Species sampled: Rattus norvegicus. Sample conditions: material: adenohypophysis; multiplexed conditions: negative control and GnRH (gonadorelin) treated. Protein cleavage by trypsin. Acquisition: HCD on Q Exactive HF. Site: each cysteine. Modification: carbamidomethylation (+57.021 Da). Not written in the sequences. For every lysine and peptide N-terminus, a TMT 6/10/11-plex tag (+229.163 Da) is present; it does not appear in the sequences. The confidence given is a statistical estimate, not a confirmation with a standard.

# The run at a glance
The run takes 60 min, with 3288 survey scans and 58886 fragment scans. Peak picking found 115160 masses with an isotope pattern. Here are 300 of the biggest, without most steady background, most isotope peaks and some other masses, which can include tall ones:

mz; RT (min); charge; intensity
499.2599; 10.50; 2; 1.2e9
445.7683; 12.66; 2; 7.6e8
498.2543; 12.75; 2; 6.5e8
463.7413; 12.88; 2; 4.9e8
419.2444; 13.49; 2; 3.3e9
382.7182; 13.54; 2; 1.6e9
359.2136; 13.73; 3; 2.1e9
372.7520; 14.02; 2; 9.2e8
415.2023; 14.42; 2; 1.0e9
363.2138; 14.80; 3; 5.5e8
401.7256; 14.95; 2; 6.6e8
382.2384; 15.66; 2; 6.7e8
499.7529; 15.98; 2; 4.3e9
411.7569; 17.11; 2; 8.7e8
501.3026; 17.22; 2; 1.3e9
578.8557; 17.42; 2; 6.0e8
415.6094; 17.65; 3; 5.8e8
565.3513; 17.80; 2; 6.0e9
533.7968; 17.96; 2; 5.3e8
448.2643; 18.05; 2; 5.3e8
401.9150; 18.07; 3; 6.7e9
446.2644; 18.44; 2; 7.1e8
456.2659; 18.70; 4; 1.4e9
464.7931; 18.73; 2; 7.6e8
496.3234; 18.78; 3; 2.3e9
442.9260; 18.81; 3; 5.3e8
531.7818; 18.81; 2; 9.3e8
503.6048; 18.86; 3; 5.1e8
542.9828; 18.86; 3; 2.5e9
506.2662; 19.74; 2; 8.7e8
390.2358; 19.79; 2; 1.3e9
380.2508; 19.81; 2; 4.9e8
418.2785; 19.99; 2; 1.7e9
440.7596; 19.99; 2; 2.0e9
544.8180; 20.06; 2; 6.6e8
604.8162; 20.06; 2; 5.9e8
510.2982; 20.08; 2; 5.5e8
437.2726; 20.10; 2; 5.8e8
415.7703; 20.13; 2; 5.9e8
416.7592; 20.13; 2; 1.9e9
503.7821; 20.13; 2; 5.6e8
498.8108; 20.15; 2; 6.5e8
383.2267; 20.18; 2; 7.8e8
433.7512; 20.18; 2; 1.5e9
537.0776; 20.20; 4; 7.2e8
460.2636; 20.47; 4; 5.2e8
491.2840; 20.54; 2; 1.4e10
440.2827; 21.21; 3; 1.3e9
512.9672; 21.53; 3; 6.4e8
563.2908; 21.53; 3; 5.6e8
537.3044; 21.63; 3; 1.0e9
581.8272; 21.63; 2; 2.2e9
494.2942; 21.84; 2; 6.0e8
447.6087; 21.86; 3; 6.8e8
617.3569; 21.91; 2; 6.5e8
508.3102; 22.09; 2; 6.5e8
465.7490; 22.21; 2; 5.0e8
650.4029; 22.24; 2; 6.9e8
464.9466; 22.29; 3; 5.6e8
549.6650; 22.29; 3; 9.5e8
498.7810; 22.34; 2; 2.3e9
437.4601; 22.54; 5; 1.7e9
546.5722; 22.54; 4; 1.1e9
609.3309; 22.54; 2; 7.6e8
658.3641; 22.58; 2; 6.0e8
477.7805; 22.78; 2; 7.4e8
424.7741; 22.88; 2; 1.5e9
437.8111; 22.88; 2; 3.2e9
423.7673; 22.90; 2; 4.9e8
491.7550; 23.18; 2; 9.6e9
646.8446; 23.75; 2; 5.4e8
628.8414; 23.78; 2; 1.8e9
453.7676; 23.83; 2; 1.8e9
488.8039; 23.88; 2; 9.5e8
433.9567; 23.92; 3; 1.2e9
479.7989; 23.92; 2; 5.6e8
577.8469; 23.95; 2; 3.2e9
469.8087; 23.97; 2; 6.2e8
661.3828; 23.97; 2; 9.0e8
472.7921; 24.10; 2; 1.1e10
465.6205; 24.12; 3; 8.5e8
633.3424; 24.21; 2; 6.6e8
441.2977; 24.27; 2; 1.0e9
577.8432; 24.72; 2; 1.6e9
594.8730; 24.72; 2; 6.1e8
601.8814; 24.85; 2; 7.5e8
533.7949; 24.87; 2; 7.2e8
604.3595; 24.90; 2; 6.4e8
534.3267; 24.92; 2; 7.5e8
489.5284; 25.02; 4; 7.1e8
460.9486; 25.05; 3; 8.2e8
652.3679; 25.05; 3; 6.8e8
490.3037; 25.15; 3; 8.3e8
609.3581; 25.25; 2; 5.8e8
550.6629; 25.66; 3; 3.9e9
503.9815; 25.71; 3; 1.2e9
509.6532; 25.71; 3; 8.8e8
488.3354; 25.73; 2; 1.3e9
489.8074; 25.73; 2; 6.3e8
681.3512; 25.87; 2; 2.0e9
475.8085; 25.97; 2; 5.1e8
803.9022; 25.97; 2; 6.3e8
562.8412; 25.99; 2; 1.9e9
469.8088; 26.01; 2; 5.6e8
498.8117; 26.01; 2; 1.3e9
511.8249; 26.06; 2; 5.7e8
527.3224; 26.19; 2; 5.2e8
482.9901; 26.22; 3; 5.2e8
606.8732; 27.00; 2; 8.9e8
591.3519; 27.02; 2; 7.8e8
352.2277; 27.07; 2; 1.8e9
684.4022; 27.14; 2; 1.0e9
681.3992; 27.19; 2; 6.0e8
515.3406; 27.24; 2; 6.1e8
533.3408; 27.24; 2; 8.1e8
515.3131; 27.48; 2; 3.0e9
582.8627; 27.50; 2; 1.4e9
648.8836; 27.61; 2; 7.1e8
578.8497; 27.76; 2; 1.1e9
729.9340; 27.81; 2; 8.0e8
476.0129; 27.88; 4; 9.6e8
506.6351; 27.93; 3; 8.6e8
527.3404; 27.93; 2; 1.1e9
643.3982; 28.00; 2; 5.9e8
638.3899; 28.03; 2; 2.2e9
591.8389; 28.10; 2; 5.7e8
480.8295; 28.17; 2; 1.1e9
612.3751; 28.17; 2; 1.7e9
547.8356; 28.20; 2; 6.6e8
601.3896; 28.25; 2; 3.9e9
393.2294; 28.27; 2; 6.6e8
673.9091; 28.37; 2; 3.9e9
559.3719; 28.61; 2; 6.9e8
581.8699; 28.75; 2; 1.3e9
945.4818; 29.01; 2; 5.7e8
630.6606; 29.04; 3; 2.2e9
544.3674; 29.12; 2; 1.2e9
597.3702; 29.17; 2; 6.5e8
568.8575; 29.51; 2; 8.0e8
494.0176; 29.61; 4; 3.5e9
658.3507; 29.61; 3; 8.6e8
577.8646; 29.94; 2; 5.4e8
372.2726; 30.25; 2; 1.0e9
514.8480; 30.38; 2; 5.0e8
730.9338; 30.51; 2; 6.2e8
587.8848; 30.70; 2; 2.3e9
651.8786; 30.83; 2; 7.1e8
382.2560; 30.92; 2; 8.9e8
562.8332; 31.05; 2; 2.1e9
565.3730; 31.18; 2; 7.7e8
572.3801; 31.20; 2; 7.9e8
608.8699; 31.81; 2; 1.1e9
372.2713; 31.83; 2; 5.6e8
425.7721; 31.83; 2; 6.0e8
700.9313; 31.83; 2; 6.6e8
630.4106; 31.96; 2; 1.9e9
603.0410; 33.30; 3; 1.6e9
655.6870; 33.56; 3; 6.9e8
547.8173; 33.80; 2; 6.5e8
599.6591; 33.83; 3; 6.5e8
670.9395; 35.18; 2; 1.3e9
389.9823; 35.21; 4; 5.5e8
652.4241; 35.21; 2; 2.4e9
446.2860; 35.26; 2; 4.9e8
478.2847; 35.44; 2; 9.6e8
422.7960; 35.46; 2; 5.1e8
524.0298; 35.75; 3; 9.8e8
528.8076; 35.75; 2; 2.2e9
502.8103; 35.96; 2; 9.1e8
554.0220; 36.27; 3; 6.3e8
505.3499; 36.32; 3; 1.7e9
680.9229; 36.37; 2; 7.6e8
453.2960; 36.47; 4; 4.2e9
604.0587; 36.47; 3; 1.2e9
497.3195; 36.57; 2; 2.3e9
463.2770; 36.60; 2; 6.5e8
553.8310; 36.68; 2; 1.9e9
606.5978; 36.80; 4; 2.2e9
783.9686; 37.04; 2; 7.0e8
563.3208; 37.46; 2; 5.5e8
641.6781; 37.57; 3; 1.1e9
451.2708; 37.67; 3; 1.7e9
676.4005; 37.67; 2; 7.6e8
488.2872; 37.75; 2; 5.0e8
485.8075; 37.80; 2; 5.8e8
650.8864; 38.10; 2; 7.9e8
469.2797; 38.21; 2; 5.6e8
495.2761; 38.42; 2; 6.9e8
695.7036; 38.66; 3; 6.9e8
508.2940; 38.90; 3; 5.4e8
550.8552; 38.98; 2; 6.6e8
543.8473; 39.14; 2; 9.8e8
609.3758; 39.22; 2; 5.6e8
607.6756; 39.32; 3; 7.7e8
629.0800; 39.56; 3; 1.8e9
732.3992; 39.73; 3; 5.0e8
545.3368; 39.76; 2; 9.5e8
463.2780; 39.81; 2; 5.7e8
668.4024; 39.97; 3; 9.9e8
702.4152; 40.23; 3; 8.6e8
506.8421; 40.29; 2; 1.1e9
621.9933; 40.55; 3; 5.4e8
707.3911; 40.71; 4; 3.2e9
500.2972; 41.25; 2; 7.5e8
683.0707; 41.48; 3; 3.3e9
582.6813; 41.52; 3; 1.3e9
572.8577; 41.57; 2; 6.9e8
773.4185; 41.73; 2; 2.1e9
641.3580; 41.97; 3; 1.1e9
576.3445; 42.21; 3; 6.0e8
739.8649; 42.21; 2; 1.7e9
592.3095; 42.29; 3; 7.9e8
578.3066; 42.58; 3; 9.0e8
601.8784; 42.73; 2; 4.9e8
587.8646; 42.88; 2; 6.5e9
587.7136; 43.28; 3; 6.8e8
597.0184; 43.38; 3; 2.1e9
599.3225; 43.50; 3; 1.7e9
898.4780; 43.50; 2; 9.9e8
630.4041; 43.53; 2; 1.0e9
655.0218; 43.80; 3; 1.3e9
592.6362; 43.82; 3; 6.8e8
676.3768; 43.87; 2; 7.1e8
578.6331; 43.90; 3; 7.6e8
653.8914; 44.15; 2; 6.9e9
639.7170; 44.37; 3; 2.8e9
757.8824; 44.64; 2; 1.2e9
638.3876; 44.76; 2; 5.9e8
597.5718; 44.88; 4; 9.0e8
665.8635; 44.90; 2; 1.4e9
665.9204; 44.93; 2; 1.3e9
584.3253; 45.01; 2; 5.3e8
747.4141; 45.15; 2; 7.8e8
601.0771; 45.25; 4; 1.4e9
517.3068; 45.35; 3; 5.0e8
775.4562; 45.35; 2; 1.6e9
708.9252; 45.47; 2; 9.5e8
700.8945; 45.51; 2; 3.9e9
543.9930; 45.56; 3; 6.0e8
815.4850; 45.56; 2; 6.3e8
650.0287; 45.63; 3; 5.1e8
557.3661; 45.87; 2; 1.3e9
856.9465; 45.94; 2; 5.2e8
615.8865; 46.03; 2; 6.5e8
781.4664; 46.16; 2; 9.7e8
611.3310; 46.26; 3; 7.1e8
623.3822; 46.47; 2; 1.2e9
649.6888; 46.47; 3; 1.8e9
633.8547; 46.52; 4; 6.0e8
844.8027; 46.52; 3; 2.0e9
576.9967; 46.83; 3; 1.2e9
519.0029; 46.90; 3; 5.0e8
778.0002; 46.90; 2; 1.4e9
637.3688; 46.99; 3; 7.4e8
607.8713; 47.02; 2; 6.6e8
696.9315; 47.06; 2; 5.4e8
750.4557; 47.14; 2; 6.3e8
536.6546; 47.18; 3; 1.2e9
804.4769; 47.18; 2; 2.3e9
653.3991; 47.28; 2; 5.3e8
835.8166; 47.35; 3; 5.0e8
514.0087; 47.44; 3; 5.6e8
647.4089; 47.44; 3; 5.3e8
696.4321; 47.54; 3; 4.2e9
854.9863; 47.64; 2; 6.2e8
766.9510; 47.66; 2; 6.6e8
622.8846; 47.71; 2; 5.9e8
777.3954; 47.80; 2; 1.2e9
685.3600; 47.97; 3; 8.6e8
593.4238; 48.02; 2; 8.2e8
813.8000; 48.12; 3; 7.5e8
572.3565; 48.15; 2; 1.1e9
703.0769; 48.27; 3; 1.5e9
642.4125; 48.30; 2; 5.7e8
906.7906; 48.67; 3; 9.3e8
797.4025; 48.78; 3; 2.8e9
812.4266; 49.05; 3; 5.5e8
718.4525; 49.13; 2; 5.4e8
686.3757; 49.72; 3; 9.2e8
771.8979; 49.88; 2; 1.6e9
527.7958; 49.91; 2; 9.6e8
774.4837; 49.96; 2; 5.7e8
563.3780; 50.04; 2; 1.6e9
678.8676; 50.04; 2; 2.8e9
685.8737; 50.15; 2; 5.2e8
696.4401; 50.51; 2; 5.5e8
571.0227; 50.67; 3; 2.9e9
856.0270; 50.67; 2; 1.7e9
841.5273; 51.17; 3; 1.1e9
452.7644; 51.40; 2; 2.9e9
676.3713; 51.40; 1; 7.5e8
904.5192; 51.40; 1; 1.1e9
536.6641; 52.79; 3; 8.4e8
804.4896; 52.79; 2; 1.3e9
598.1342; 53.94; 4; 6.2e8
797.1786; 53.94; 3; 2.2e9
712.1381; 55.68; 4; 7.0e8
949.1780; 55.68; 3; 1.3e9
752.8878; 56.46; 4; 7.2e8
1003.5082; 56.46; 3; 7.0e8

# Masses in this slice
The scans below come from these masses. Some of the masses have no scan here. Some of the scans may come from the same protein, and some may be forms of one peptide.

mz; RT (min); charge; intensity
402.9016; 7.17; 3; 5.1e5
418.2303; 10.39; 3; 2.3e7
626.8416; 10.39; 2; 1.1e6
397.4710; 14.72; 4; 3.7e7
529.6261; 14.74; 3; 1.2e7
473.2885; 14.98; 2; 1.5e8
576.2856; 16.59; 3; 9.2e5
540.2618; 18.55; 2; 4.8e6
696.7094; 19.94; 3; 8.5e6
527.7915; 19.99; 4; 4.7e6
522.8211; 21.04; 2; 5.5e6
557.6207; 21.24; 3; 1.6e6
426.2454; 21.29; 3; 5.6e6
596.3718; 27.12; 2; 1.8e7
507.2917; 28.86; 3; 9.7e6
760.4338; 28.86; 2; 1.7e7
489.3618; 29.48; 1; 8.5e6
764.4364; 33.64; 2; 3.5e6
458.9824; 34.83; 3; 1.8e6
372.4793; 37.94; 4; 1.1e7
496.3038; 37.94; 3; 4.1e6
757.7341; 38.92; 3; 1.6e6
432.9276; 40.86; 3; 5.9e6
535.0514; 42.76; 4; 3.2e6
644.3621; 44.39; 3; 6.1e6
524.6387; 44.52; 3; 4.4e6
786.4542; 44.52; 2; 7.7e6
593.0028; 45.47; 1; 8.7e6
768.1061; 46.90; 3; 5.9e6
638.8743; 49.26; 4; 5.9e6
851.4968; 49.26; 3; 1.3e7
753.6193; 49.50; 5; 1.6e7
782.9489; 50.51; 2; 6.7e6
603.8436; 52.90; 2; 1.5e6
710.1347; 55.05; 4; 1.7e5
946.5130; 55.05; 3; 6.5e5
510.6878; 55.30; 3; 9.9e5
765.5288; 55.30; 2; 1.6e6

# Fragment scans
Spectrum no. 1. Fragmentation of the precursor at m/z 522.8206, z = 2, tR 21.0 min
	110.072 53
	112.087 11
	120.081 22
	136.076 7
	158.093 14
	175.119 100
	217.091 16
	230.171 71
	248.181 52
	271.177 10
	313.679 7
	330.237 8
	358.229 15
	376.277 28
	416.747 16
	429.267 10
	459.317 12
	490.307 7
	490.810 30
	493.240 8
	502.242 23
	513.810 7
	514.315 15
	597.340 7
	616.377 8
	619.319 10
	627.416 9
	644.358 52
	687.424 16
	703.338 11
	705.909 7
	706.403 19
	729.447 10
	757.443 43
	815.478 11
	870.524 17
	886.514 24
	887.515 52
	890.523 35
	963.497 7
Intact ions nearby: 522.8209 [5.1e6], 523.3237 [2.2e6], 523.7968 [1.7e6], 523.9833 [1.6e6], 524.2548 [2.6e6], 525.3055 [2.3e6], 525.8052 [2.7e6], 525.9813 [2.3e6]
Candidate peptides:
1) QATNLIR [good]
Source protein: Lysophospholipid acyltransferase 5 (Lpcat3, Q5FVN0)
Peaks accounted for:
* 112.087 = imm. R-NH3
* 158.093 = y1-NH3
* 175.119 = y1
* 230.171 = tag ion
* 271.177 = y2-NH3
* 330.237 = a1
* 358.229 = b1
* 429.267 = b2
* 514.315 = p-NH3²⁺
* 616.377 = y5
* 644.358 = b4
* 687.424 = y6
* 729.447 = a5
* 757.443 = b5
* 870.524 = b6

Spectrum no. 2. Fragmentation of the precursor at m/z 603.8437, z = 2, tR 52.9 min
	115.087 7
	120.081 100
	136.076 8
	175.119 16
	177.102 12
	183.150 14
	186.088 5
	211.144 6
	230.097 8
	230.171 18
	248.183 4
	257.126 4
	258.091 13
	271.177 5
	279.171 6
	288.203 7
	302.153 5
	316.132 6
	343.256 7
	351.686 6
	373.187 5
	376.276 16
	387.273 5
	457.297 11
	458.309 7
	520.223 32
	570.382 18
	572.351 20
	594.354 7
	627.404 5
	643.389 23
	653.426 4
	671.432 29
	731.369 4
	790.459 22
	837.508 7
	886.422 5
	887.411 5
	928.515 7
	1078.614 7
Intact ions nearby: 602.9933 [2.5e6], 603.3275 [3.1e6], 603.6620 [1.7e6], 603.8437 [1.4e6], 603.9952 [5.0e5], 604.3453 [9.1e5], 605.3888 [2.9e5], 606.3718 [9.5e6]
Candidate peptides: none found

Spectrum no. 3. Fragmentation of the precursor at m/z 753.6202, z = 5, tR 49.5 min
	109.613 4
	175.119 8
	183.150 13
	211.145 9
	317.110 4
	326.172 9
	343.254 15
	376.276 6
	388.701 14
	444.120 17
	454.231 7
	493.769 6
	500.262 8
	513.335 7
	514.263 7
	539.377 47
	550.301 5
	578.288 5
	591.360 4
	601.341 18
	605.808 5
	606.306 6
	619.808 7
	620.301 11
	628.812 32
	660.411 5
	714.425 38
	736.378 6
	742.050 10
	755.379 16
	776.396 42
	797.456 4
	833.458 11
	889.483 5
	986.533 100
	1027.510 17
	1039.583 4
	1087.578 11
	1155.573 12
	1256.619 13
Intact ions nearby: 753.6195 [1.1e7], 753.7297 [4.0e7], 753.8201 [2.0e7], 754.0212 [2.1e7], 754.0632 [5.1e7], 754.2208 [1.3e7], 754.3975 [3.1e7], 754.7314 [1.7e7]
Candidate peptides:
1) IEEIPLDQVDIDKENEMLITVAHFHK [good]
Source protein: Ubiquitin carboxyl-terminal hydrolase 7 (Usp7, Q4VSI4) (or a close relative)
Peaks accounted for:
* 343.254 = b1
* 376.276 = y1
* 513.335 = y2
* 591.360 = y8²⁺
* 601.341 = b3
* 660.411 = y3
* 714.425 = b4
* 797.456 = y4
* 833.458 = y17³⁺
* 1039.583 = b7

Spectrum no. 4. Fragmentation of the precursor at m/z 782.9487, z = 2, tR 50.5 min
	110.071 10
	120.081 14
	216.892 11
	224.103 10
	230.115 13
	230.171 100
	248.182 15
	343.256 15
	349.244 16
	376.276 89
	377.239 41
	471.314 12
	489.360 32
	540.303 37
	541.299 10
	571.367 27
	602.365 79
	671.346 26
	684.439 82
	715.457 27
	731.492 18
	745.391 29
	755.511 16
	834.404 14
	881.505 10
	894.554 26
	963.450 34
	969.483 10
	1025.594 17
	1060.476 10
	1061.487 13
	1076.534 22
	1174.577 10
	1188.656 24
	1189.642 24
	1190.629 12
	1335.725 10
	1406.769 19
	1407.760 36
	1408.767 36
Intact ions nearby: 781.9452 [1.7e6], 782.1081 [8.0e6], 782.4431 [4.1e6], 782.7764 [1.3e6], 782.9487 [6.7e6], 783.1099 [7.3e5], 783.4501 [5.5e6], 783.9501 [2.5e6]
Candidate peptides:
1) FYMYEILK [tentative]
2) FYMYELLK [tentative]
The sequence fits with Ile and with Leu.
Source protein: Casein kinase II subunit alpha (Csnk2a1, P19139)
Peaks accounted for under the best match:
* 120.081 = imm. F
* 230.171 = tag ion
* 349.244 = a1
* 376.276 = y1
* 377.239 = b1
* 489.360 = y2
* 540.303 = b2
* 671.346 = b3
* 731.492 = y4
* 834.404 = b4
* 894.554 = y5
* 963.450 = b5
* 1025.594 = y6
* 1076.534 = b6
* 1188.656 = y7

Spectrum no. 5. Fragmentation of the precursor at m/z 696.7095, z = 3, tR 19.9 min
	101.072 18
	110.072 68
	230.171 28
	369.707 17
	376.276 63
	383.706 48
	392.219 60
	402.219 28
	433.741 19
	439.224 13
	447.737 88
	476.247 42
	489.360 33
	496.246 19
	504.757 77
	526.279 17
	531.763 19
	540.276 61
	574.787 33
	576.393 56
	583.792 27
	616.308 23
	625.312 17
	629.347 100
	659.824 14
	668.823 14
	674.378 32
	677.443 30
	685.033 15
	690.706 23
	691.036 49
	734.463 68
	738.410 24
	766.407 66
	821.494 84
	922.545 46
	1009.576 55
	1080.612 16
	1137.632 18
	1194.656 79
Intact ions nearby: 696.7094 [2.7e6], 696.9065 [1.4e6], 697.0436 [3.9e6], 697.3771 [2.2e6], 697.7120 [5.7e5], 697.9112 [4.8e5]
Candidate peptides:
1) GDLNHQGGASTSGTSLK [firm]
Source protein: Tether containing UBX domain for GLUT4 (Aspscr1, A6HLH6)
Peaks accounted for:
* 101.072 = imm. Q
* 110.072 = imm. H
* 230.171 = tag ion
* 376.276 = y1
* 383.706 = b5²⁺
* 402.219 = b2
* 439.224 = b6-NH3²⁺
* 447.737 = b6²⁺
* 476.247 = b7²⁺
* 489.360 = y2
* 496.246 = b8-NH3²⁺
* 504.757 = b8²⁺
* 531.763 = b9-NH3²⁺
* 540.276 = b9²⁺
* 574.787 = b10-H2O²⁺
* 576.393 = y3
* 583.792 = b10²⁺
* 625.312 = b11-H2O²⁺
* 629.347 = b4
* 668.823 = b12-H2O²⁺
* 677.443 = y4
* 690.706 = p-H2O³⁺
* 691.036 = p-NH3³⁺
* 734.463 = y5
* 738.410 = a5
* 766.407 = b5
* 821.494 = y6
* 922.545 = y7
* 1009.576 = y8
* 1080.612 = y9
* 1137.632 = y10
* 1194.656 = y11

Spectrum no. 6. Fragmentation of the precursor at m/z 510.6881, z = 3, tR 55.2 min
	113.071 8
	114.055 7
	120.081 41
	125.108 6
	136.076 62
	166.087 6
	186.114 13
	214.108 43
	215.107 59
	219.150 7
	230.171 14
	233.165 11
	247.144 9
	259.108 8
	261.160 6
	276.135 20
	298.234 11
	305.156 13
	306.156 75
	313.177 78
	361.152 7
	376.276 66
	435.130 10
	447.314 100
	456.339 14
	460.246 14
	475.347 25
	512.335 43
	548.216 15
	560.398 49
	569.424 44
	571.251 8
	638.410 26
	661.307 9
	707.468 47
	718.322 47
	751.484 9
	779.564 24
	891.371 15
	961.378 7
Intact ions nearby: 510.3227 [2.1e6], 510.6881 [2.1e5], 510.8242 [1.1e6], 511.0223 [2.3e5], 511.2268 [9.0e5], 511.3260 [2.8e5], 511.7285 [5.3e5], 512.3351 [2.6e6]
Candidate peptides:
1) LIIPIIYVK [firm]
Source protein: Glycogen synthase kinase-3 alpha (Gsk3a, P18265)
Peaks accounted for:
* 136.076 = imm. Y
* 230.171 = tag ion
* 376.276 = y1
* 456.339 = b2
* 475.347 = y2
* 569.424 = b3
* 638.410 = y3
* 779.564 = b5

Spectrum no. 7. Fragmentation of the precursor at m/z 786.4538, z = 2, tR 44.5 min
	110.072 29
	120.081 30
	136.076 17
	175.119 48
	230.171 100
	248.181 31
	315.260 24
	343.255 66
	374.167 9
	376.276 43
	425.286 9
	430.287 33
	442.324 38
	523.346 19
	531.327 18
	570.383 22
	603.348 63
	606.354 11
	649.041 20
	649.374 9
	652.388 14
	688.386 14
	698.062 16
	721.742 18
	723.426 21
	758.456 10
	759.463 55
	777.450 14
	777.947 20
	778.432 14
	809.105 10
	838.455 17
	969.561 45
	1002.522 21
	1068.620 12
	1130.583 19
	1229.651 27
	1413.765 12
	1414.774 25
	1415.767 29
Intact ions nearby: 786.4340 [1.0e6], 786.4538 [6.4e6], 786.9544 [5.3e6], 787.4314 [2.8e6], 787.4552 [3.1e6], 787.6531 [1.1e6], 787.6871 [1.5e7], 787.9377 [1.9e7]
Candidate peptides:
1) LVQGGGLDVLSER [firm]
Source protein: Nuclear receptor coactivator (Ncoa1, A0A8I6GLM3)
Peaks accounted for:
* 175.119 = y1
* 230.171 = tag ion
* 315.260 = a1
* 343.255 = b1
* 374.167 = y3-NH3
* 442.324 = b2
* 570.383 = b3
* 603.348 = y5
* 777.450 = p-H2O²⁺
* 777.947 = p-NH3²⁺
* 969.561 = b8
* 1002.522 = y10
* 1068.620 = b9
* 1130.583 = y11
* 1229.651 = y12

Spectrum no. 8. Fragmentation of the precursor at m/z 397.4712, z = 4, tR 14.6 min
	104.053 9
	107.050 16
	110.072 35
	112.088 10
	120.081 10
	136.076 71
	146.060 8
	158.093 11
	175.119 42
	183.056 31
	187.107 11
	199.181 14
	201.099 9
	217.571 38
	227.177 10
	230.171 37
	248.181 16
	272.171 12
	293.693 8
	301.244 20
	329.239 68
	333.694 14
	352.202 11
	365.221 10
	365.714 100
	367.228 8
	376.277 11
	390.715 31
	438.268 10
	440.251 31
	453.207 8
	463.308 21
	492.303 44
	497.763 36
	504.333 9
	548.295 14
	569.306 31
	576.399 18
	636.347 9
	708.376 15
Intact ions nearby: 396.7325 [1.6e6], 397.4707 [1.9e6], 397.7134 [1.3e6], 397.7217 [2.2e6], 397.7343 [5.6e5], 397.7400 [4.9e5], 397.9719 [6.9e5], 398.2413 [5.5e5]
Candidate peptides:
1) VYTDVNTHRPR [firm]
Source protein: Casein kinase II subunit alpha (Csnk2a1, P19139)
Peaks accounted for:
* 110.072 = imm. H
* 112.088 = imm. R-NH3
* 136.076 = imm. Y
* 158.093 = y1-NH3
* 175.119 = y1
* 230.171 = tag ion
* 272.171 = y2
* 301.244 = a1
* 329.239 = b1
* 333.694 = y5²⁺
* 390.715 = y6²⁺
* 440.251 = y7²⁺
* 492.303 = b2
* 497.763 = y8²⁺
* 708.376 = b4

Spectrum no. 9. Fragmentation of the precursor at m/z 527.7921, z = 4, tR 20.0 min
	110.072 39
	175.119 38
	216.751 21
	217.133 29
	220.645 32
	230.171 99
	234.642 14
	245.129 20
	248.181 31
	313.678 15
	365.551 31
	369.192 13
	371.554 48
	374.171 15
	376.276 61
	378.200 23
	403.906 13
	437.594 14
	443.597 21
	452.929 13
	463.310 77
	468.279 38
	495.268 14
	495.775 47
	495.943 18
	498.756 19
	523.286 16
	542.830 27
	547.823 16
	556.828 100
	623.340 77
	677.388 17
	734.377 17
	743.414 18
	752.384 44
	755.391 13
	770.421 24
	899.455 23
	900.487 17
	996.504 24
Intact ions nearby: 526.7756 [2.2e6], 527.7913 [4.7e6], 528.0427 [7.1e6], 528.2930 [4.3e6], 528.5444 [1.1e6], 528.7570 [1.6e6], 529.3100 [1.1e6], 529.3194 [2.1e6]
Candidate peptides:
1) THTGEKPFECSK [firm]
Source protein: Zfp9 protein (Zfp9, B2GV60)
Peaks accounted for:
* 110.072 = imm. H
* 217.133 = internal PF-CO
* 230.171 = tag ion
* 234.642 = b2²⁺
* 245.129 = internal PF
* 313.678 = b4²⁺
* 369.192 = b5-H2O²⁺
* 371.554 = b6³⁺
* 374.171 = internal PFE
* 376.276 = y1
* 378.200 = b5²⁺
* 403.906 = b7³⁺
* 452.929 = b8³⁺
* 463.310 = y2
* 468.279 = b2
* 495.943 = b9³⁺
* 498.756 = y6²⁺
* 523.286 = p-H2O⁴⁺
* 547.823 = b6-H2O²⁺
* 556.828 = b6²⁺
* 623.340 = y3
* 677.388 = y7²⁺
* 734.377 = y4-H2O
* 743.414 = b9²⁺
* 752.384 = y4
* 755.391 = b5
* 770.421 = y9²⁺
* 899.455 = y5
* 996.504 = y6

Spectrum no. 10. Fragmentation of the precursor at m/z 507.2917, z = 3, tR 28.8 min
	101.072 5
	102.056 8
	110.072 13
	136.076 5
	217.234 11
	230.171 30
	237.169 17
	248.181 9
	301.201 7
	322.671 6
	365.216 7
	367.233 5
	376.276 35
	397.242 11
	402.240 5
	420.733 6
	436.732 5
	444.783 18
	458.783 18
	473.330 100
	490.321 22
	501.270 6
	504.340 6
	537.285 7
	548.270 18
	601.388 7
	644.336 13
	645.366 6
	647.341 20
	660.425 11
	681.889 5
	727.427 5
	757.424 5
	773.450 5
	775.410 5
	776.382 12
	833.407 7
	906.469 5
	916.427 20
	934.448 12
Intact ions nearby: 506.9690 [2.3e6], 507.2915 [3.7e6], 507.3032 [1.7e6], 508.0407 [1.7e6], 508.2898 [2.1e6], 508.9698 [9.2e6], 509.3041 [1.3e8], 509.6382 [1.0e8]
Candidate peptides:
1) GTCVEGTIPK [firm]
Source protein: Ubiquitin carboxyl-terminal hydrolase 7 (Usp7, Q4VSI4)
Peaks accounted for:
* 102.056 = imm. E
* 230.171 = tag ion
* 237.169 = y2²⁺
* 376.276 = y1
* 473.330 = y2
* 548.270 = b3
* 647.341 = b4
* 776.382 = b5
* 833.407 = b6
* 934.448 = b7

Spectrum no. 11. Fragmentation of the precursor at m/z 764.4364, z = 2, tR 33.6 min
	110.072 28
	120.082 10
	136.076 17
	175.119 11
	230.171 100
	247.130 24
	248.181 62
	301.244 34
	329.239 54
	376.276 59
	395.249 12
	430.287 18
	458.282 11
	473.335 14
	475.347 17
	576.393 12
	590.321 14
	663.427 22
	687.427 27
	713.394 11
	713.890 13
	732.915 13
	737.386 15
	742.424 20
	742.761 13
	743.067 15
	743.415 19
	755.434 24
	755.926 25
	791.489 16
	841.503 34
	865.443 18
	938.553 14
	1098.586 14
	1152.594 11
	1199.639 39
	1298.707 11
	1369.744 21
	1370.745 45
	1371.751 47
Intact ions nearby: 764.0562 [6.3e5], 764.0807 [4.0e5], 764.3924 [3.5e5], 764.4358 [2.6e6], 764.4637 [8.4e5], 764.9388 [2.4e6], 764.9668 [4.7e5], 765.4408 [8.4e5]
Candidate peptides:
1) VTCFQSTVK [firm]
Source protein: WD repeat-containing protein 41 (Wdr41, B2RYI7)
Peaks accounted for:
* 120.082 = imm. F
* 230.171 = tag ion
* 301.244 = a1
* 329.239 = b1
* 376.276 = y1
* 430.287 = b2
* 475.347 = y2
* 576.393 = y3
* 590.321 = b3
* 663.427 = y4
* 737.386 = b4
* 755.434 = p-H2O²⁺
* 755.926 = p-NH3²⁺
* 791.489 = y5
* 865.443 = b5
* 938.553 = y6
* 1098.586 = y7
* 1152.594 = b8
* 1199.639 = y8

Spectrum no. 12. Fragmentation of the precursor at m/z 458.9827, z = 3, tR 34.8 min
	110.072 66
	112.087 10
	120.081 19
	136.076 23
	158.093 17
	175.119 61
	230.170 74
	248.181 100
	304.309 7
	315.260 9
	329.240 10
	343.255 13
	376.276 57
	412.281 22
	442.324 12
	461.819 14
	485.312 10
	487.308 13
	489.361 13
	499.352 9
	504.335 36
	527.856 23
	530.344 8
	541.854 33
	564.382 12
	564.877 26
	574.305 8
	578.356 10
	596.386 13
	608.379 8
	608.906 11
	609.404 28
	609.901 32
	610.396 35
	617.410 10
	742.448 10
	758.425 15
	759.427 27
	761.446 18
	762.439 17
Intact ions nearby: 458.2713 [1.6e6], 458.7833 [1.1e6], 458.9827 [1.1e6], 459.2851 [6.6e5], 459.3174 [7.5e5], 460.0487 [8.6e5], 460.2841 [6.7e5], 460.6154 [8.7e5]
Candidate peptides: unknown

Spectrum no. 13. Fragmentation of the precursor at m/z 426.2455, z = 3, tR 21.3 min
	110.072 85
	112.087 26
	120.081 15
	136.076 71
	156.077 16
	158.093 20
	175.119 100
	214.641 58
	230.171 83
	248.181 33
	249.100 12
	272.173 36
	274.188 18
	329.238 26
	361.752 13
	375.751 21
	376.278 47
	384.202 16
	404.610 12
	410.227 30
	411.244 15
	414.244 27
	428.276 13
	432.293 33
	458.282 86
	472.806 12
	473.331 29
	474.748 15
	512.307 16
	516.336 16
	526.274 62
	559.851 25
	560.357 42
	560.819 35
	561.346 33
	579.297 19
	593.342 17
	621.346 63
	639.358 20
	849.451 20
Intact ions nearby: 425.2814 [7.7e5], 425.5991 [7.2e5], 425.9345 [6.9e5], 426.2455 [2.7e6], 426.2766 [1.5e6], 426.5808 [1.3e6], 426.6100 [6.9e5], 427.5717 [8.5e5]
Candidate peptides:
1) VEYIDRPR [firm]
Source protein: BTB (POZ) domain containing 1 (Btbd1, Q5RKI2)
Peaks accounted for:
* 112.087 = imm. R-NH3
* 136.076 = imm. Y
* 158.093 = y1-NH3
* 175.119 = y1
* 214.641 = y3²⁺
* 230.171 = tag ion
* 272.173 = y2
* 329.238 = b1
* 410.227 = y6²⁺
* 411.244 = y3-NH3
* 428.276 = y3
* 458.282 = b2
* 474.748 = y7²⁺
* 526.274 = y4-NH3
* 621.346 = b3
* 639.358 = y5-NH3
* 849.451 = b5

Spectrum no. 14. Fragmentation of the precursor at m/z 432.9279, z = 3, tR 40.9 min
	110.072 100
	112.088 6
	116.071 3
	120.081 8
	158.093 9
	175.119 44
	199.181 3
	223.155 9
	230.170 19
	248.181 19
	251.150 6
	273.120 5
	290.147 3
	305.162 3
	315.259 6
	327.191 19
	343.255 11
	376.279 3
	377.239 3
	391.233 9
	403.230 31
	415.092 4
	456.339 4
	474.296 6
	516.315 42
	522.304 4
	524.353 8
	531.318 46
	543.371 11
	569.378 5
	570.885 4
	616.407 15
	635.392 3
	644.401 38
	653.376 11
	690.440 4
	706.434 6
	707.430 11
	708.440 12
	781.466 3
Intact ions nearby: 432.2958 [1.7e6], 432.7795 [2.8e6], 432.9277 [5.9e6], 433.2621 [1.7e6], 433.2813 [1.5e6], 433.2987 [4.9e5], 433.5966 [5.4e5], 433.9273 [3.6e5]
Candidate peptides:
1) IMGIHIIDR [firm]
Source protein: Nuclear receptor coactivator (Ncoa1, A0A8I6GLM3)
Peaks accounted for:
* 110.072 = imm. H
* 112.088 = imm. R-NH3
* 158.093 = y1-NH3
* 175.119 = y1
* 223.155 = internal IH-CO
* 230.170 = tag ion
* 251.150 = internal IH
* 273.120 = y2-NH3
* 290.147 = y2
* 315.259 = a1
* 327.191 = y5²⁺
* 343.255 = b1
* 391.233 = b5²⁺
* 403.230 = y3
* 474.296 = b2
* 516.315 = y4
* 531.318 = b3
* 616.407 = a4
* 644.401 = b4
* 653.376 = y5
* 781.466 = b5

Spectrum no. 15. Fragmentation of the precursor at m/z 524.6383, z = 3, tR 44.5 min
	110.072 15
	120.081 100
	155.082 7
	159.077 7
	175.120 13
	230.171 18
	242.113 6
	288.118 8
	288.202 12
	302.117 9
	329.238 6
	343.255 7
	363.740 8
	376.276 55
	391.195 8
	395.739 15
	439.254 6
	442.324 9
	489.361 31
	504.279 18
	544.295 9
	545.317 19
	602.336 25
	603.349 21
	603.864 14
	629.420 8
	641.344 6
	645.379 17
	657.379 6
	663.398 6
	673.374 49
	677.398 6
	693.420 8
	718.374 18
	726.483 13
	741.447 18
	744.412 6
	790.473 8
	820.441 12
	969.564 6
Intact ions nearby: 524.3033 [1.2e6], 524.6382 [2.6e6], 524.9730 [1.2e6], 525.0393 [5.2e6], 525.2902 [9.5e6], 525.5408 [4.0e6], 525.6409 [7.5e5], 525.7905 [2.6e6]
The same neutral mass as scan 7, at another charge and at about the same time. Recurring here: scan 7's b1, b2, b8, y1 and y5.
Candidate peptides:
1) LVQGGGLDVLSER [firm]
Source protein: Nuclear receptor coactivator (Ncoa1, A0A8I6GLM3)
Peaks accounted for:
* 175.120 = y1
* 230.171 = tag ion
* 343.255 = b1
* 391.195 = y3
* 442.324 = b2
* 504.279 = y4
* 603.349 = y5
* 718.374 = y6
* 741.447 = b6
* 969.564 = b8

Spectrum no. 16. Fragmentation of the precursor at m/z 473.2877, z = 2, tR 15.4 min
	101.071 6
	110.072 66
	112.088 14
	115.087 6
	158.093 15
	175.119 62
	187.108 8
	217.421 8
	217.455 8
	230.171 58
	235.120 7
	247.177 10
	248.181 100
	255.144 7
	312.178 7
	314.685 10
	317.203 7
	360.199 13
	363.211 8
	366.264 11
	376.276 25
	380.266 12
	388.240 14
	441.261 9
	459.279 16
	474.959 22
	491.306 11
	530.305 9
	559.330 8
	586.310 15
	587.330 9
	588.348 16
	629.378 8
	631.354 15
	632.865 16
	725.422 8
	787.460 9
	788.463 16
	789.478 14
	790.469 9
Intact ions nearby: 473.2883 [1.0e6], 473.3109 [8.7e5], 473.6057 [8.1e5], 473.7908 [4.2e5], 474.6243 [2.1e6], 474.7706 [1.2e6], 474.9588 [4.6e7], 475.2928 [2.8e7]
Candidate peptides: unassigned

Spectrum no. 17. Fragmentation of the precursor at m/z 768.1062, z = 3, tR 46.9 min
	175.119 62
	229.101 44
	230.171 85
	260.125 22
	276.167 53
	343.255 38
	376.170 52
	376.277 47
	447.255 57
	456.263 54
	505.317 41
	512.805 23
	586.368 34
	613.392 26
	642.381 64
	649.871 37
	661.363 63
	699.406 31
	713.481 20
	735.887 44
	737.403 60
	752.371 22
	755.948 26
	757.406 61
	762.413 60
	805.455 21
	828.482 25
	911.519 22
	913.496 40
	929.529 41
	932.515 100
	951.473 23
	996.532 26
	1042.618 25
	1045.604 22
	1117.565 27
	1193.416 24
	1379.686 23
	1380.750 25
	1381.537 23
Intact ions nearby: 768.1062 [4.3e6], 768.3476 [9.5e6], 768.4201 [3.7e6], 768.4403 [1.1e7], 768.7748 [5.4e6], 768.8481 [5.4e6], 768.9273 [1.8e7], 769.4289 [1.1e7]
Candidate peptides:
1) AALQNTTLQSLGLTGGSATIR [good]
Source protein: Tether containing UBX domain for GLUT4 (Aspscr1, A6HLH6)
Peaks accounted for:
* 175.119 = y1
* 230.171 = tag ion
* 260.125 = internal SAT
* 613.392 = b4
* 661.363 = y7
* 762.413 = y8
* 828.482 = b6
* 911.519 = b7-H2O
* 929.529 = b7
* 932.515 = y10
* 1042.618 = b8
* 1045.604 = y11

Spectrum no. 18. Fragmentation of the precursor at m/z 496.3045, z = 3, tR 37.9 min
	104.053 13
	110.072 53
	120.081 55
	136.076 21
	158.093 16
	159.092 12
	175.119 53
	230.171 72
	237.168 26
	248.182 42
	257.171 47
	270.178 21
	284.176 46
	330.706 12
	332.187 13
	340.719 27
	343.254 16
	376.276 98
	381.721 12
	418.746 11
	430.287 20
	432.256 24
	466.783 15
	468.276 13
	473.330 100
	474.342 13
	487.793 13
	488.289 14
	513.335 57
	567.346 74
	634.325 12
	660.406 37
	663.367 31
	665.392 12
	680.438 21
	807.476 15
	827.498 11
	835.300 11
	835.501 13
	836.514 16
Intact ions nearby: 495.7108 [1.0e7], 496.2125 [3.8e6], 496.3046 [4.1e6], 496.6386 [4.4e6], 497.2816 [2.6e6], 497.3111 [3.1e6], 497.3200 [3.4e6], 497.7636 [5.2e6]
Candidate peptides:
1) ISHLFFHK [firm]
Source protein: Ubiquitin carboxyl-terminal hydrolase 7 (Usp7, Q4VSI4)
Peaks accounted for:
* 110.072 = imm. H
* 120.081 = imm. F
* 230.171 = tag ion
* 257.171 = y2²⁺
* 284.176 = b3²⁺
* 330.706 = y3²⁺
* 340.719 = b4²⁺
* 343.254 = b1
* 376.276 = y1
* 430.287 = b2
* 513.335 = y2
* 567.346 = b3
* 660.406 = y3
* 807.476 = y4
* 827.498 = b5

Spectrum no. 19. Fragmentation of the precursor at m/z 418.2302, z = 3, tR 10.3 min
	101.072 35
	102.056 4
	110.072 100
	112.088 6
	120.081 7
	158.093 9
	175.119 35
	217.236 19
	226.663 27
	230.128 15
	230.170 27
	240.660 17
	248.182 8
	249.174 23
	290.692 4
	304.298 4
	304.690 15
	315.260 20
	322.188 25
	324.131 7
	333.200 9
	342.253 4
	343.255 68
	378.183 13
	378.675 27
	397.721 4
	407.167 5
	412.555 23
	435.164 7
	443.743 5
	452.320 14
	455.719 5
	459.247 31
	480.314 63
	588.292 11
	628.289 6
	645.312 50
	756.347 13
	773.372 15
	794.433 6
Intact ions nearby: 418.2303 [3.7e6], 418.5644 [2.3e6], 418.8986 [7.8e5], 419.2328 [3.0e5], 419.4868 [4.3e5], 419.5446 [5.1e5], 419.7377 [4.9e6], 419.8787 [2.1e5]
Candidate peptides:
1) IHQGEHFR [firm]
Source protein: Ubiquitin carboxyl-terminal hydrolase 7 (Usp7, Q4VSI4)
Peaks accounted for:
* 101.072 = imm. Q
* 102.056 = imm. E
* 110.072 = imm. H
* 112.088 = imm. R-NH3
* 120.081 = imm. F
* 158.093 = y1-NH3
* 175.119 = y1
* 230.128 = y3²⁺
* 230.170 = tag ion
* 240.660 = b2²⁺
* 304.690 = b3²⁺
* 315.260 = a1
* 322.188 = y2
* 324.131 = internal GEH
* 333.200 = b4²⁺
* 343.255 = b1
* 378.183 = y6-H2O²⁺
* 378.675 = y6-NH3²⁺
* 397.721 = b5²⁺
* 412.555 = p-NH3³⁺
* 452.320 = a2
* 455.719 = y7²⁺
* 459.247 = y3
* 480.314 = b2
* 588.292 = y4
* 628.289 = y5-NH3
* 645.312 = y5
* 756.347 = y6-NH3
* 773.372 = y6
* 794.433 = b5

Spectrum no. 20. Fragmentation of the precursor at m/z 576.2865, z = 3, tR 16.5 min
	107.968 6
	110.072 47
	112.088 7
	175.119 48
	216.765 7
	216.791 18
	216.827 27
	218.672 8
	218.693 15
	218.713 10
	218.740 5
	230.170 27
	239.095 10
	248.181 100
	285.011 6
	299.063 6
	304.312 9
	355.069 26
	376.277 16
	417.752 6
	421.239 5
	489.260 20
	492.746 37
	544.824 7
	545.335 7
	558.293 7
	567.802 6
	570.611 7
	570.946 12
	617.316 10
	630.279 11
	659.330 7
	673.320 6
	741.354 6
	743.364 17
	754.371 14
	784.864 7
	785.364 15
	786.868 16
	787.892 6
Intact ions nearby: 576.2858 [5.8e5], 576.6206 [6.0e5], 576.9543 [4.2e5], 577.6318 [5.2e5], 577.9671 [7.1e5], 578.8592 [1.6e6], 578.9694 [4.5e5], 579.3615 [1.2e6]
Candidate peptides: no peptide assigned

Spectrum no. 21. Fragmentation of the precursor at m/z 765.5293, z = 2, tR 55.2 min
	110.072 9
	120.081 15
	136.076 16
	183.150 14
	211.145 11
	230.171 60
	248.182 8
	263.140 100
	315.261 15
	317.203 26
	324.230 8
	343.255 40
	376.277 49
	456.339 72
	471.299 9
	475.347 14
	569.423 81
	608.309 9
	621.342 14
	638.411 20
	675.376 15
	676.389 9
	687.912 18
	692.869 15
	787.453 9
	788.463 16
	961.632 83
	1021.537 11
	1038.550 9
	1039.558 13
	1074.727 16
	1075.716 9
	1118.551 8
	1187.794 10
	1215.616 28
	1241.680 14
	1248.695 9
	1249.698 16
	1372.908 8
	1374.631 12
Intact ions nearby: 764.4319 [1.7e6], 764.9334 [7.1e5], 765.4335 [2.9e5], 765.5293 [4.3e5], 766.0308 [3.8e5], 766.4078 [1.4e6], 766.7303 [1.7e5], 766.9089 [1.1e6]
Same neutral mass as scan 6, at another charge and at about the same time. The peaks in common include that scan's b2, b3, y1, y2 and y3.
Candidate peptides:
1) LIIPIIYVK [firm]
Source protein: Glycogen synthase kinase-3 alpha (Gsk3a, P18265)
Peaks accounted for:
* 136.076 = imm. Y
* 183.150 = internal IP-CO
* 211.145 = internal IP
* 230.171 = tag ion
* 263.140 = internal YV
* 315.261 = a1
* 324.230 = internal IIP
* 343.255 = b1
* 376.277 = y1
* 456.339 = b2
* 475.347 = y2
* 569.423 = b3
* 638.411 = y3
* 961.632 = y6
* 1187.794 = y8

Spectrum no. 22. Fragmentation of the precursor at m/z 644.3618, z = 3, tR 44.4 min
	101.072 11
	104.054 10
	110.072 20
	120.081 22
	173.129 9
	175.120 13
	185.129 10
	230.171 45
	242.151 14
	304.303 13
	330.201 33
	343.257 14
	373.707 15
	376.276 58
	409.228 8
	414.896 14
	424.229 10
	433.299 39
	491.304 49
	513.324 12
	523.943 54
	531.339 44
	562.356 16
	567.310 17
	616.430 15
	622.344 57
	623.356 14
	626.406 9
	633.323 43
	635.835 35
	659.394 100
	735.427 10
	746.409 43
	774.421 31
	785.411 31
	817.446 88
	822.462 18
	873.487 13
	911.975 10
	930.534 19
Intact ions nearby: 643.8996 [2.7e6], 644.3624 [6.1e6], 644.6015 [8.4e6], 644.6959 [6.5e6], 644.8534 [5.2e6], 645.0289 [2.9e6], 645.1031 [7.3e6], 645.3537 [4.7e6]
Candidate peptides:
1) MSNALAIQVDPEGK [firm]
Source protein: SNW domain-containing protein 1 (Snw1, D4A8G7)
Peaks accounted for:
* 101.072 = imm. Q
* 104.054 = imm. M
* 185.129 = internal AL
* 230.171 = tag ion
* 242.151 = internal IQ
* 330.201 = y4²⁺
* 376.276 = y1
* 433.299 = y2
* 633.323 = b4
* 659.394 = y4
* 746.409 = b5
* 774.421 = y5
* 817.446 = b6
* 873.487 = y6
* 930.534 = b7

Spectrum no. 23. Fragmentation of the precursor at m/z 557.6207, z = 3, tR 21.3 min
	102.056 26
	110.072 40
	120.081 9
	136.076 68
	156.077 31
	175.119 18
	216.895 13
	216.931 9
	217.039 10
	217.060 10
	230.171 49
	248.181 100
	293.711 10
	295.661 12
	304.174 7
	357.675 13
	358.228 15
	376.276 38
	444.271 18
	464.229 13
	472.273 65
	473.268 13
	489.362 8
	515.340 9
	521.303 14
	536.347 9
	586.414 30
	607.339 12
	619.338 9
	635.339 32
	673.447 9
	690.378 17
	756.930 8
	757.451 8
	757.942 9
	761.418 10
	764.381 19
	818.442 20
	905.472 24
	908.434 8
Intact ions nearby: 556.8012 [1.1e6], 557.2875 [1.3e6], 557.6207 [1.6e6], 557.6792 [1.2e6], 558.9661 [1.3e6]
Candidate peptides:
1) TIMDQSISPFM[Oxidation]R [speculative]
2) QSSSYDDPWK [speculative]
The fragments do not clearly separate these candidates.
Source protein: Sulfotransferase 1C2A (Sult1c2a, Q9WUW9), if the peptide is right
Peaks accounted for under the best match:
* 120.081 = imm. F
* 175.119 = y1
* 230.171 = tag ion
* 690.378 = b4
* 818.442 = b5
* 905.472 = b6

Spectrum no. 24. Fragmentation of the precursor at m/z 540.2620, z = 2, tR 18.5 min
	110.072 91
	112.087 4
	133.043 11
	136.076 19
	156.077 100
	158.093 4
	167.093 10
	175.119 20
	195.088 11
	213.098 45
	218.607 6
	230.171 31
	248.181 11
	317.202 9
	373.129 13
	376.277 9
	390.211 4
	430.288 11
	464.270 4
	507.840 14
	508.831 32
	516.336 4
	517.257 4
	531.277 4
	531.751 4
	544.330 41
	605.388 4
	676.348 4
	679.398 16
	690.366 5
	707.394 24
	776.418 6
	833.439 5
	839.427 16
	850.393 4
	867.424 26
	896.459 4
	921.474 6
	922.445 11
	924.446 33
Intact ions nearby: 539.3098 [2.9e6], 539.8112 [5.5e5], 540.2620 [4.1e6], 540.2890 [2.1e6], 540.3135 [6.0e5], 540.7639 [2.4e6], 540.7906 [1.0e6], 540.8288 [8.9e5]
Candidate peptides:
1) SLNYCGH [firm]
Source protein: Ubiquitin carboxyl-terminal hydrolase 7 (Usp7, Q4VSI4)
Peaks accounted for:
* 110.072 = imm. H
* 133.043 = imm. C(cam)
* 136.076 = imm. Y
* 156.077 = y1
* 195.088 = y2-H2O
* 213.098 = y2
* 230.171 = tag ion
* 317.202 = b1
* 373.129 = y3
* 430.288 = b2
* 516.336 = a3
* 531.751 = p-NH3²⁺
* 544.330 = b3
* 679.398 = a4
* 690.366 = b4-NH3
* 707.394 = b4
* 839.427 = a5
* 850.393 = b5-NH3
* 867.424 = b5
* 924.446 = b6

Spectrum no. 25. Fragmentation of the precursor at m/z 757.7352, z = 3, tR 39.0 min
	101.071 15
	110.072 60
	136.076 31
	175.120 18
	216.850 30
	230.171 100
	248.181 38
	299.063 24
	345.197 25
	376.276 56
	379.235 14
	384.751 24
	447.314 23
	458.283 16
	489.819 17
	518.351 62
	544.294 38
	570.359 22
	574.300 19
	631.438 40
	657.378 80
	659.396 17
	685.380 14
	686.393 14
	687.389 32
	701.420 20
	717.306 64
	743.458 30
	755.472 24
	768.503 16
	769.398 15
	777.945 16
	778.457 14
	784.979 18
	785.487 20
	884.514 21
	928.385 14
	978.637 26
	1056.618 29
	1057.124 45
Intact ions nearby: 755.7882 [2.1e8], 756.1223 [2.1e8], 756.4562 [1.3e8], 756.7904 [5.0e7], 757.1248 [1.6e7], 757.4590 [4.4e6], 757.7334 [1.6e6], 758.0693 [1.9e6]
Candidate peptides:
1) DPCDPNYTTPLHLAAK [firm]
Source protein: Caskin-2 (Caskin2, A6HKQ8)
Peaks accounted for:
* 110.072 = imm. H
* 136.076 = imm. Y
* 230.171 = tag ion
* 345.197 = b1
* 376.276 = y1
* 384.751 = y5²⁺
* 447.314 = y2
* 489.819 = y7²⁺
* 518.351 = y3
* 631.438 = y4
* 717.306 = b4
* 768.503 = y5
* 777.945 = y12²⁺
* 978.637 = y7

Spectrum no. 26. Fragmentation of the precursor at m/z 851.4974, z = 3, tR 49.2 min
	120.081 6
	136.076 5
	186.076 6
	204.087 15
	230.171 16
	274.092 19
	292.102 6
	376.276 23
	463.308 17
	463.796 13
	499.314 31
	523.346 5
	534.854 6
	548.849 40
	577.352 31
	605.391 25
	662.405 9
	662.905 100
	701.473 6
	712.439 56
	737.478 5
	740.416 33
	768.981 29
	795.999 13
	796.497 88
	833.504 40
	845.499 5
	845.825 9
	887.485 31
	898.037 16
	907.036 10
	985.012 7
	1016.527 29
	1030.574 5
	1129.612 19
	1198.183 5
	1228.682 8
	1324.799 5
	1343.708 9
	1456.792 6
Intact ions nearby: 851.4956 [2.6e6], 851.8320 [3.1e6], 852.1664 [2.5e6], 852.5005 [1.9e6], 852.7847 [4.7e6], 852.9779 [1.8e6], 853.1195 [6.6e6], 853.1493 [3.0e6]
Candidate peptides:
1) KNPQAVLDVLEFYNSK [firm]
Source protein: Serine/threonine-protein kinase PAK 1 (Pak1, P35465)
Peaks accounted for:
* 120.081 = imm. F
* 136.076 = imm. Y
* 230.171 = tag ion
* 376.276 = y1
* 463.308 = y2
* 463.796 = b4²⁺
* 499.314 = b5²⁺
* 548.849 = b6²⁺
* 577.352 = y3
* 605.391 = b7²⁺
* 662.905 = b8²⁺
* 701.473 = b2
* 712.439 = b9²⁺
* 740.416 = y4
* 768.981 = b10²⁺
* 833.504 = b11²⁺
* 845.499 = p-H2O³⁺
* 845.825 = p-NH3³⁺
* 887.485 = y5
* 898.037 = b12-H2O²⁺
* 907.036 = b12²⁺
* 1016.527 = y6
* 1129.612 = y7
* 1228.682 = y8
* 1324.799 = b8
* 1343.708 = y9
* 1456.792 = y10

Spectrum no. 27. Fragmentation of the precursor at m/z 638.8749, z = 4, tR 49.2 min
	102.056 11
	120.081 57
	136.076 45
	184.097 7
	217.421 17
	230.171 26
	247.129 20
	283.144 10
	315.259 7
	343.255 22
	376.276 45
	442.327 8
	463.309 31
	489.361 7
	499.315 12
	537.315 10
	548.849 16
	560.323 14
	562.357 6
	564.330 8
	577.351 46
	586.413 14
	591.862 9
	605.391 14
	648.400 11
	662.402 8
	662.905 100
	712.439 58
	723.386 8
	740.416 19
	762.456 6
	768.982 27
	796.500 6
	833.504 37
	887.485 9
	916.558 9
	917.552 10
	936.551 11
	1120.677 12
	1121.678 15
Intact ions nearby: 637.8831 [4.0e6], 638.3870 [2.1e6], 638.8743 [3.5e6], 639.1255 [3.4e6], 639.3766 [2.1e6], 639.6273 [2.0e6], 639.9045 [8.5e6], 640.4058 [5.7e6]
The same neutral mass as scan 26, in a different charge state and at about the same time. Recurring here: that scan's b9²⁺, b10²⁺, b11²⁺, y1, y2, y3, y4 and y5.
Candidate peptides:
1) KNPQAVLDVLEFYNSK [firm]
Source protein: Serine/threonine-protein kinase PAK 1 (Pak1, P35465)
Peaks accounted for:
* 102.056 = imm. E
* 120.081 = imm. F
* 136.076 = imm. Y
* 230.171 = tag ion
* 376.276 = y1
* 463.309 = y2
* 499.315 = b5²⁺
* 548.849 = b6²⁺
* 560.323 = y3-NH3
* 577.351 = y3
* 605.391 = b7²⁺
* 662.905 = b8²⁺
* 712.439 = b9²⁺
* 723.386 = y4-NH3
* 740.416 = y4
* 768.982 = b10²⁺
* 833.504 = b11²⁺
* 887.485 = y5

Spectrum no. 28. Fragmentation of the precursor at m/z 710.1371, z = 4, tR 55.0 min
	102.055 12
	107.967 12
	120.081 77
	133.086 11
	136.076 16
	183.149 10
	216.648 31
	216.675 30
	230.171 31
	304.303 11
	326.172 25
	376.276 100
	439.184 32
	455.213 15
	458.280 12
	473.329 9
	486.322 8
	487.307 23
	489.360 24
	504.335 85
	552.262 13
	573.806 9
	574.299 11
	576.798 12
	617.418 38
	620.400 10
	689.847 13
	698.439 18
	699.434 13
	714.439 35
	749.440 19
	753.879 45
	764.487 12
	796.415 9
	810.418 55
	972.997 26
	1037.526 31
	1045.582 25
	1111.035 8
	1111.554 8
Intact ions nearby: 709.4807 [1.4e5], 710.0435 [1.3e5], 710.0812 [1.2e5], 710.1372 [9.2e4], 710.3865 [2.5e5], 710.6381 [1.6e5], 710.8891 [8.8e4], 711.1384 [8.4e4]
Candidate peptides:
1) IN[Deamidated]DRFEFPEQLPLDEFLQK [good]
Source protein: Ubiquitin carboxyl-terminal hydrolase 7 (Usp7, Q4VSI4)
Peaks accounted for:
* 102.055 = imm. E
* 120.081 = imm. F
* 230.171 = tag ion
* 326.172 = internal PLD
* 376.276 = y1
* 455.213 = internal PLDE
* 458.280 = b2
* 486.322 = y2-H2O
* 487.307 = y2-NH3
* 504.335 = y2
* 576.798 = b7²⁺
* 617.418 = y3
* 689.847 = b9²⁺
* 753.879 = b10²⁺
* 764.487 = y4
* 810.418 = b11²⁺
* 972.997 = b14²⁺
* 1037.526 = b15²⁺

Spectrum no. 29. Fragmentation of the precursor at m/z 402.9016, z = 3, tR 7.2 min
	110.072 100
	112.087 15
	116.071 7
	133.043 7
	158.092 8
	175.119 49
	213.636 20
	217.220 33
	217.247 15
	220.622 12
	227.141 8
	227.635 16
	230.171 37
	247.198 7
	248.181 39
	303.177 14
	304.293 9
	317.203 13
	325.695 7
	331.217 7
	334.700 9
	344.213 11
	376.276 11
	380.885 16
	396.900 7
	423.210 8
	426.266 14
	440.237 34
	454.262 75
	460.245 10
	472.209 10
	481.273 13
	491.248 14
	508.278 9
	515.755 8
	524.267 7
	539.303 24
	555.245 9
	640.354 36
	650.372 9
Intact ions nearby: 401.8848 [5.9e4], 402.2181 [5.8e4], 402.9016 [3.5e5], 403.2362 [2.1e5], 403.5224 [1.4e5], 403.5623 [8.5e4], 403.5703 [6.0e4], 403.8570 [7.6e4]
Candidate peptides:
1) SHLTVHQR [firm]
Source protein: Zfp9 protein (Zfp9, B2GV60)
Peaks accounted for:
* 110.072 = imm. H
* 112.087 = imm. R-NH3
* 158.092 = y1-NH3
* 175.119 = y1
* 220.622 = y3²⁺
* 227.635 = b2²⁺
* 230.171 = tag ion
* 303.177 = y2
* 317.203 = b1
* 325.695 = b4-H2O²⁺
* 334.700 = b4²⁺
* 396.900 = p-H2O³⁺
* 423.210 = y3-NH3
* 426.266 = a2
* 440.237 = y3
* 454.262 = b2
* 508.278 = b7-NH3²⁺
* 539.303 = y4
* 640.354 = y5

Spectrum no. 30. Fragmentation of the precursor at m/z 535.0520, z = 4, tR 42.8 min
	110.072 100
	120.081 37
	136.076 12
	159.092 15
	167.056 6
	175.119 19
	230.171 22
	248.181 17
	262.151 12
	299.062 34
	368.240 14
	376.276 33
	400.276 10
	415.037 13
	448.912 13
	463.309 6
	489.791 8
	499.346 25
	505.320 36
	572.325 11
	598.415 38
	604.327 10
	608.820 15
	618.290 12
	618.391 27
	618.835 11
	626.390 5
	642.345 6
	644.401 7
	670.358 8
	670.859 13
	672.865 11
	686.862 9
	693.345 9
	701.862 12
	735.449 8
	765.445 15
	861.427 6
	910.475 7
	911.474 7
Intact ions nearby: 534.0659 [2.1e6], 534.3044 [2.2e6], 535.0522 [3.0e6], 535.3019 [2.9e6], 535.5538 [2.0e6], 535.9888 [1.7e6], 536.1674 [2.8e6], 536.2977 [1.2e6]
Candidate peptides:
1) AVVVHWGPCHFLEK [firm]
Source protein: Signal peptide peptidase-like 2A (Sppl2a, A0A0G2JYA3)
Peaks accounted for:
* 110.072 = imm. H
* 120.081 = imm. F
* 159.092 = imm. W
* 230.171 = tag ion
* 368.240 = b5²⁺
* 376.276 = y1
* 400.276 = b2
* 489.791 = b7²⁺
* 499.346 = b3
* 505.320 = y2
* 598.415 = b4
* 608.820 = y8²⁺
* 686.862 = b10²⁺
* 693.345 = y9-NH3²⁺
* 701.862 = y9²⁺
* 910.475 = y13-NH3²⁺

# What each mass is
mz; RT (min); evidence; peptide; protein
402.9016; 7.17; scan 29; SHLTVHQR; Zfp9
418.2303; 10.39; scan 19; IHQGEHFR; Usp7
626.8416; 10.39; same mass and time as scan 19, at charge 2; IHQGEHFR; Usp7
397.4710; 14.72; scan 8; VYTDVNTHRPR; Csnk2a1
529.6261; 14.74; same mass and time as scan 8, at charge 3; VYTDVNTHRPR; Csnk2a1
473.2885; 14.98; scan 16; unassigned; -
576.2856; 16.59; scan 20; unassigned; -
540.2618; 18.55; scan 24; SLNYCGH; Usp7
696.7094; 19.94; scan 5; GDLNHQGGASTSGTSLK; Aspscr1
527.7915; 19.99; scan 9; THTGEKPFECSK; Zfp9
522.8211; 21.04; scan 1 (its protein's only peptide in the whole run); QATNLIR; Lpcat3 (rests on one peptide)
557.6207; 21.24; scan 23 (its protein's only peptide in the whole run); TIMDQSISPFM[Oxidation]R (only a guess); Sult1c2a, if the peptide is right (rests on one peptide)
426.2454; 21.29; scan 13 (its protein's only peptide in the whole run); VEYIDRPR; Btbd1 (rests on one peptide)
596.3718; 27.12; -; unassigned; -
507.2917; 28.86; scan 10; GTCVEGTIPK; Usp7
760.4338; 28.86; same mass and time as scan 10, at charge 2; GTCVEGTIPK; Usp7
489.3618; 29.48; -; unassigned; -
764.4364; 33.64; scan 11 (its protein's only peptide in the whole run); VTCFQSTVK; Wdr41 (rests on one peptide)
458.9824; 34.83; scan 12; unassigned; -
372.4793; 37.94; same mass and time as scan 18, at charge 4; ISHLFFHK; Usp7
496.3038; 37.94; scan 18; ISHLFFHK; Usp7
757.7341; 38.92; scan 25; DPCDPNYTTPLHLAAK; Caskin2
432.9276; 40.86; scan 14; IMGIHIIDR; Ncoa1
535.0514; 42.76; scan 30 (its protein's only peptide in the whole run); AVVVHWGPCHFLEK; Sppl2a (rests on one peptide)
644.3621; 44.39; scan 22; MSNALAIQVDPEGK; Snw1
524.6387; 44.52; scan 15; LVQGGGLDVLSER; Ncoa1
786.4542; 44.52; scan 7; LVQGGGLDVLSER; Ncoa1
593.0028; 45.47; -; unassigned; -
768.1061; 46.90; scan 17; AALQNTTLQSLGLTGGSATIR; Aspscr1
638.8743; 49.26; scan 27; KNPQAVLDVLEFYNSK; Pak1
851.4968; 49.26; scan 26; KNPQAVLDVLEFYNSK; Pak1
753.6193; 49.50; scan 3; IEEIPLDQVDIDKENEMLITVAHFHK; Usp7 (or a close relative)
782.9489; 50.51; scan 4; FYMYEILK (I or L uncertain); Csnk2a1
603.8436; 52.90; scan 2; unassigned; -
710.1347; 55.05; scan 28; IN[Deamidated]DRFEFPEQLPLDEFLQK; Usp7
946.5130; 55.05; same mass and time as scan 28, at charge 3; IN[Deamidated]DRFEFPEQLPLDEFLQK; Usp7
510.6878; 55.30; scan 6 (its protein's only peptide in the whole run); LIIPIIYVK; Gsk3a (rests on one peptide)
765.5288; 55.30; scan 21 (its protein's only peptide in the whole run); LIIPIIYVK; Gsk3a (rests on one peptide)

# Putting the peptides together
- Scans 3, 10, 18, 19, 24 and 28: 6 peptides of Ubiquitin carboxyl-terminal hydrolase 7 (Usp7, Q4VSI4). These scans cover residues 155-162, 314-323, 422-440, 699-705, 973-998 and 1012-1019 of its 1103 residues. 1 of the peptides could also come from a close relative.
- Scans 4 and 8: 2 peptides of Casein kinase II subunit alpha (Csnk2a1, P19139). These scans cover residues 11-21 and 135-142 of its 391 residues.
- Scans 5 and 17: 2 peptides of Tether containing UBX domain for GLUT4 (Aspscr1, A6HLH6). These scans cover residues 149-169 and 219-235 of its 575 residues.
- Scans 7, 14 and 15: 2 peptides of Nuclear receptor coactivator (Ncoa1, A0A8I6GLM3). These scans cover residues 358-366 and 963-975 of its 1443 residues.
- Scans 9 and 29: 2 peptides of Zfp9 protein (Zfp9, B2GV60). These scans cover residues 270-277 and 334-345 of its 455 residues.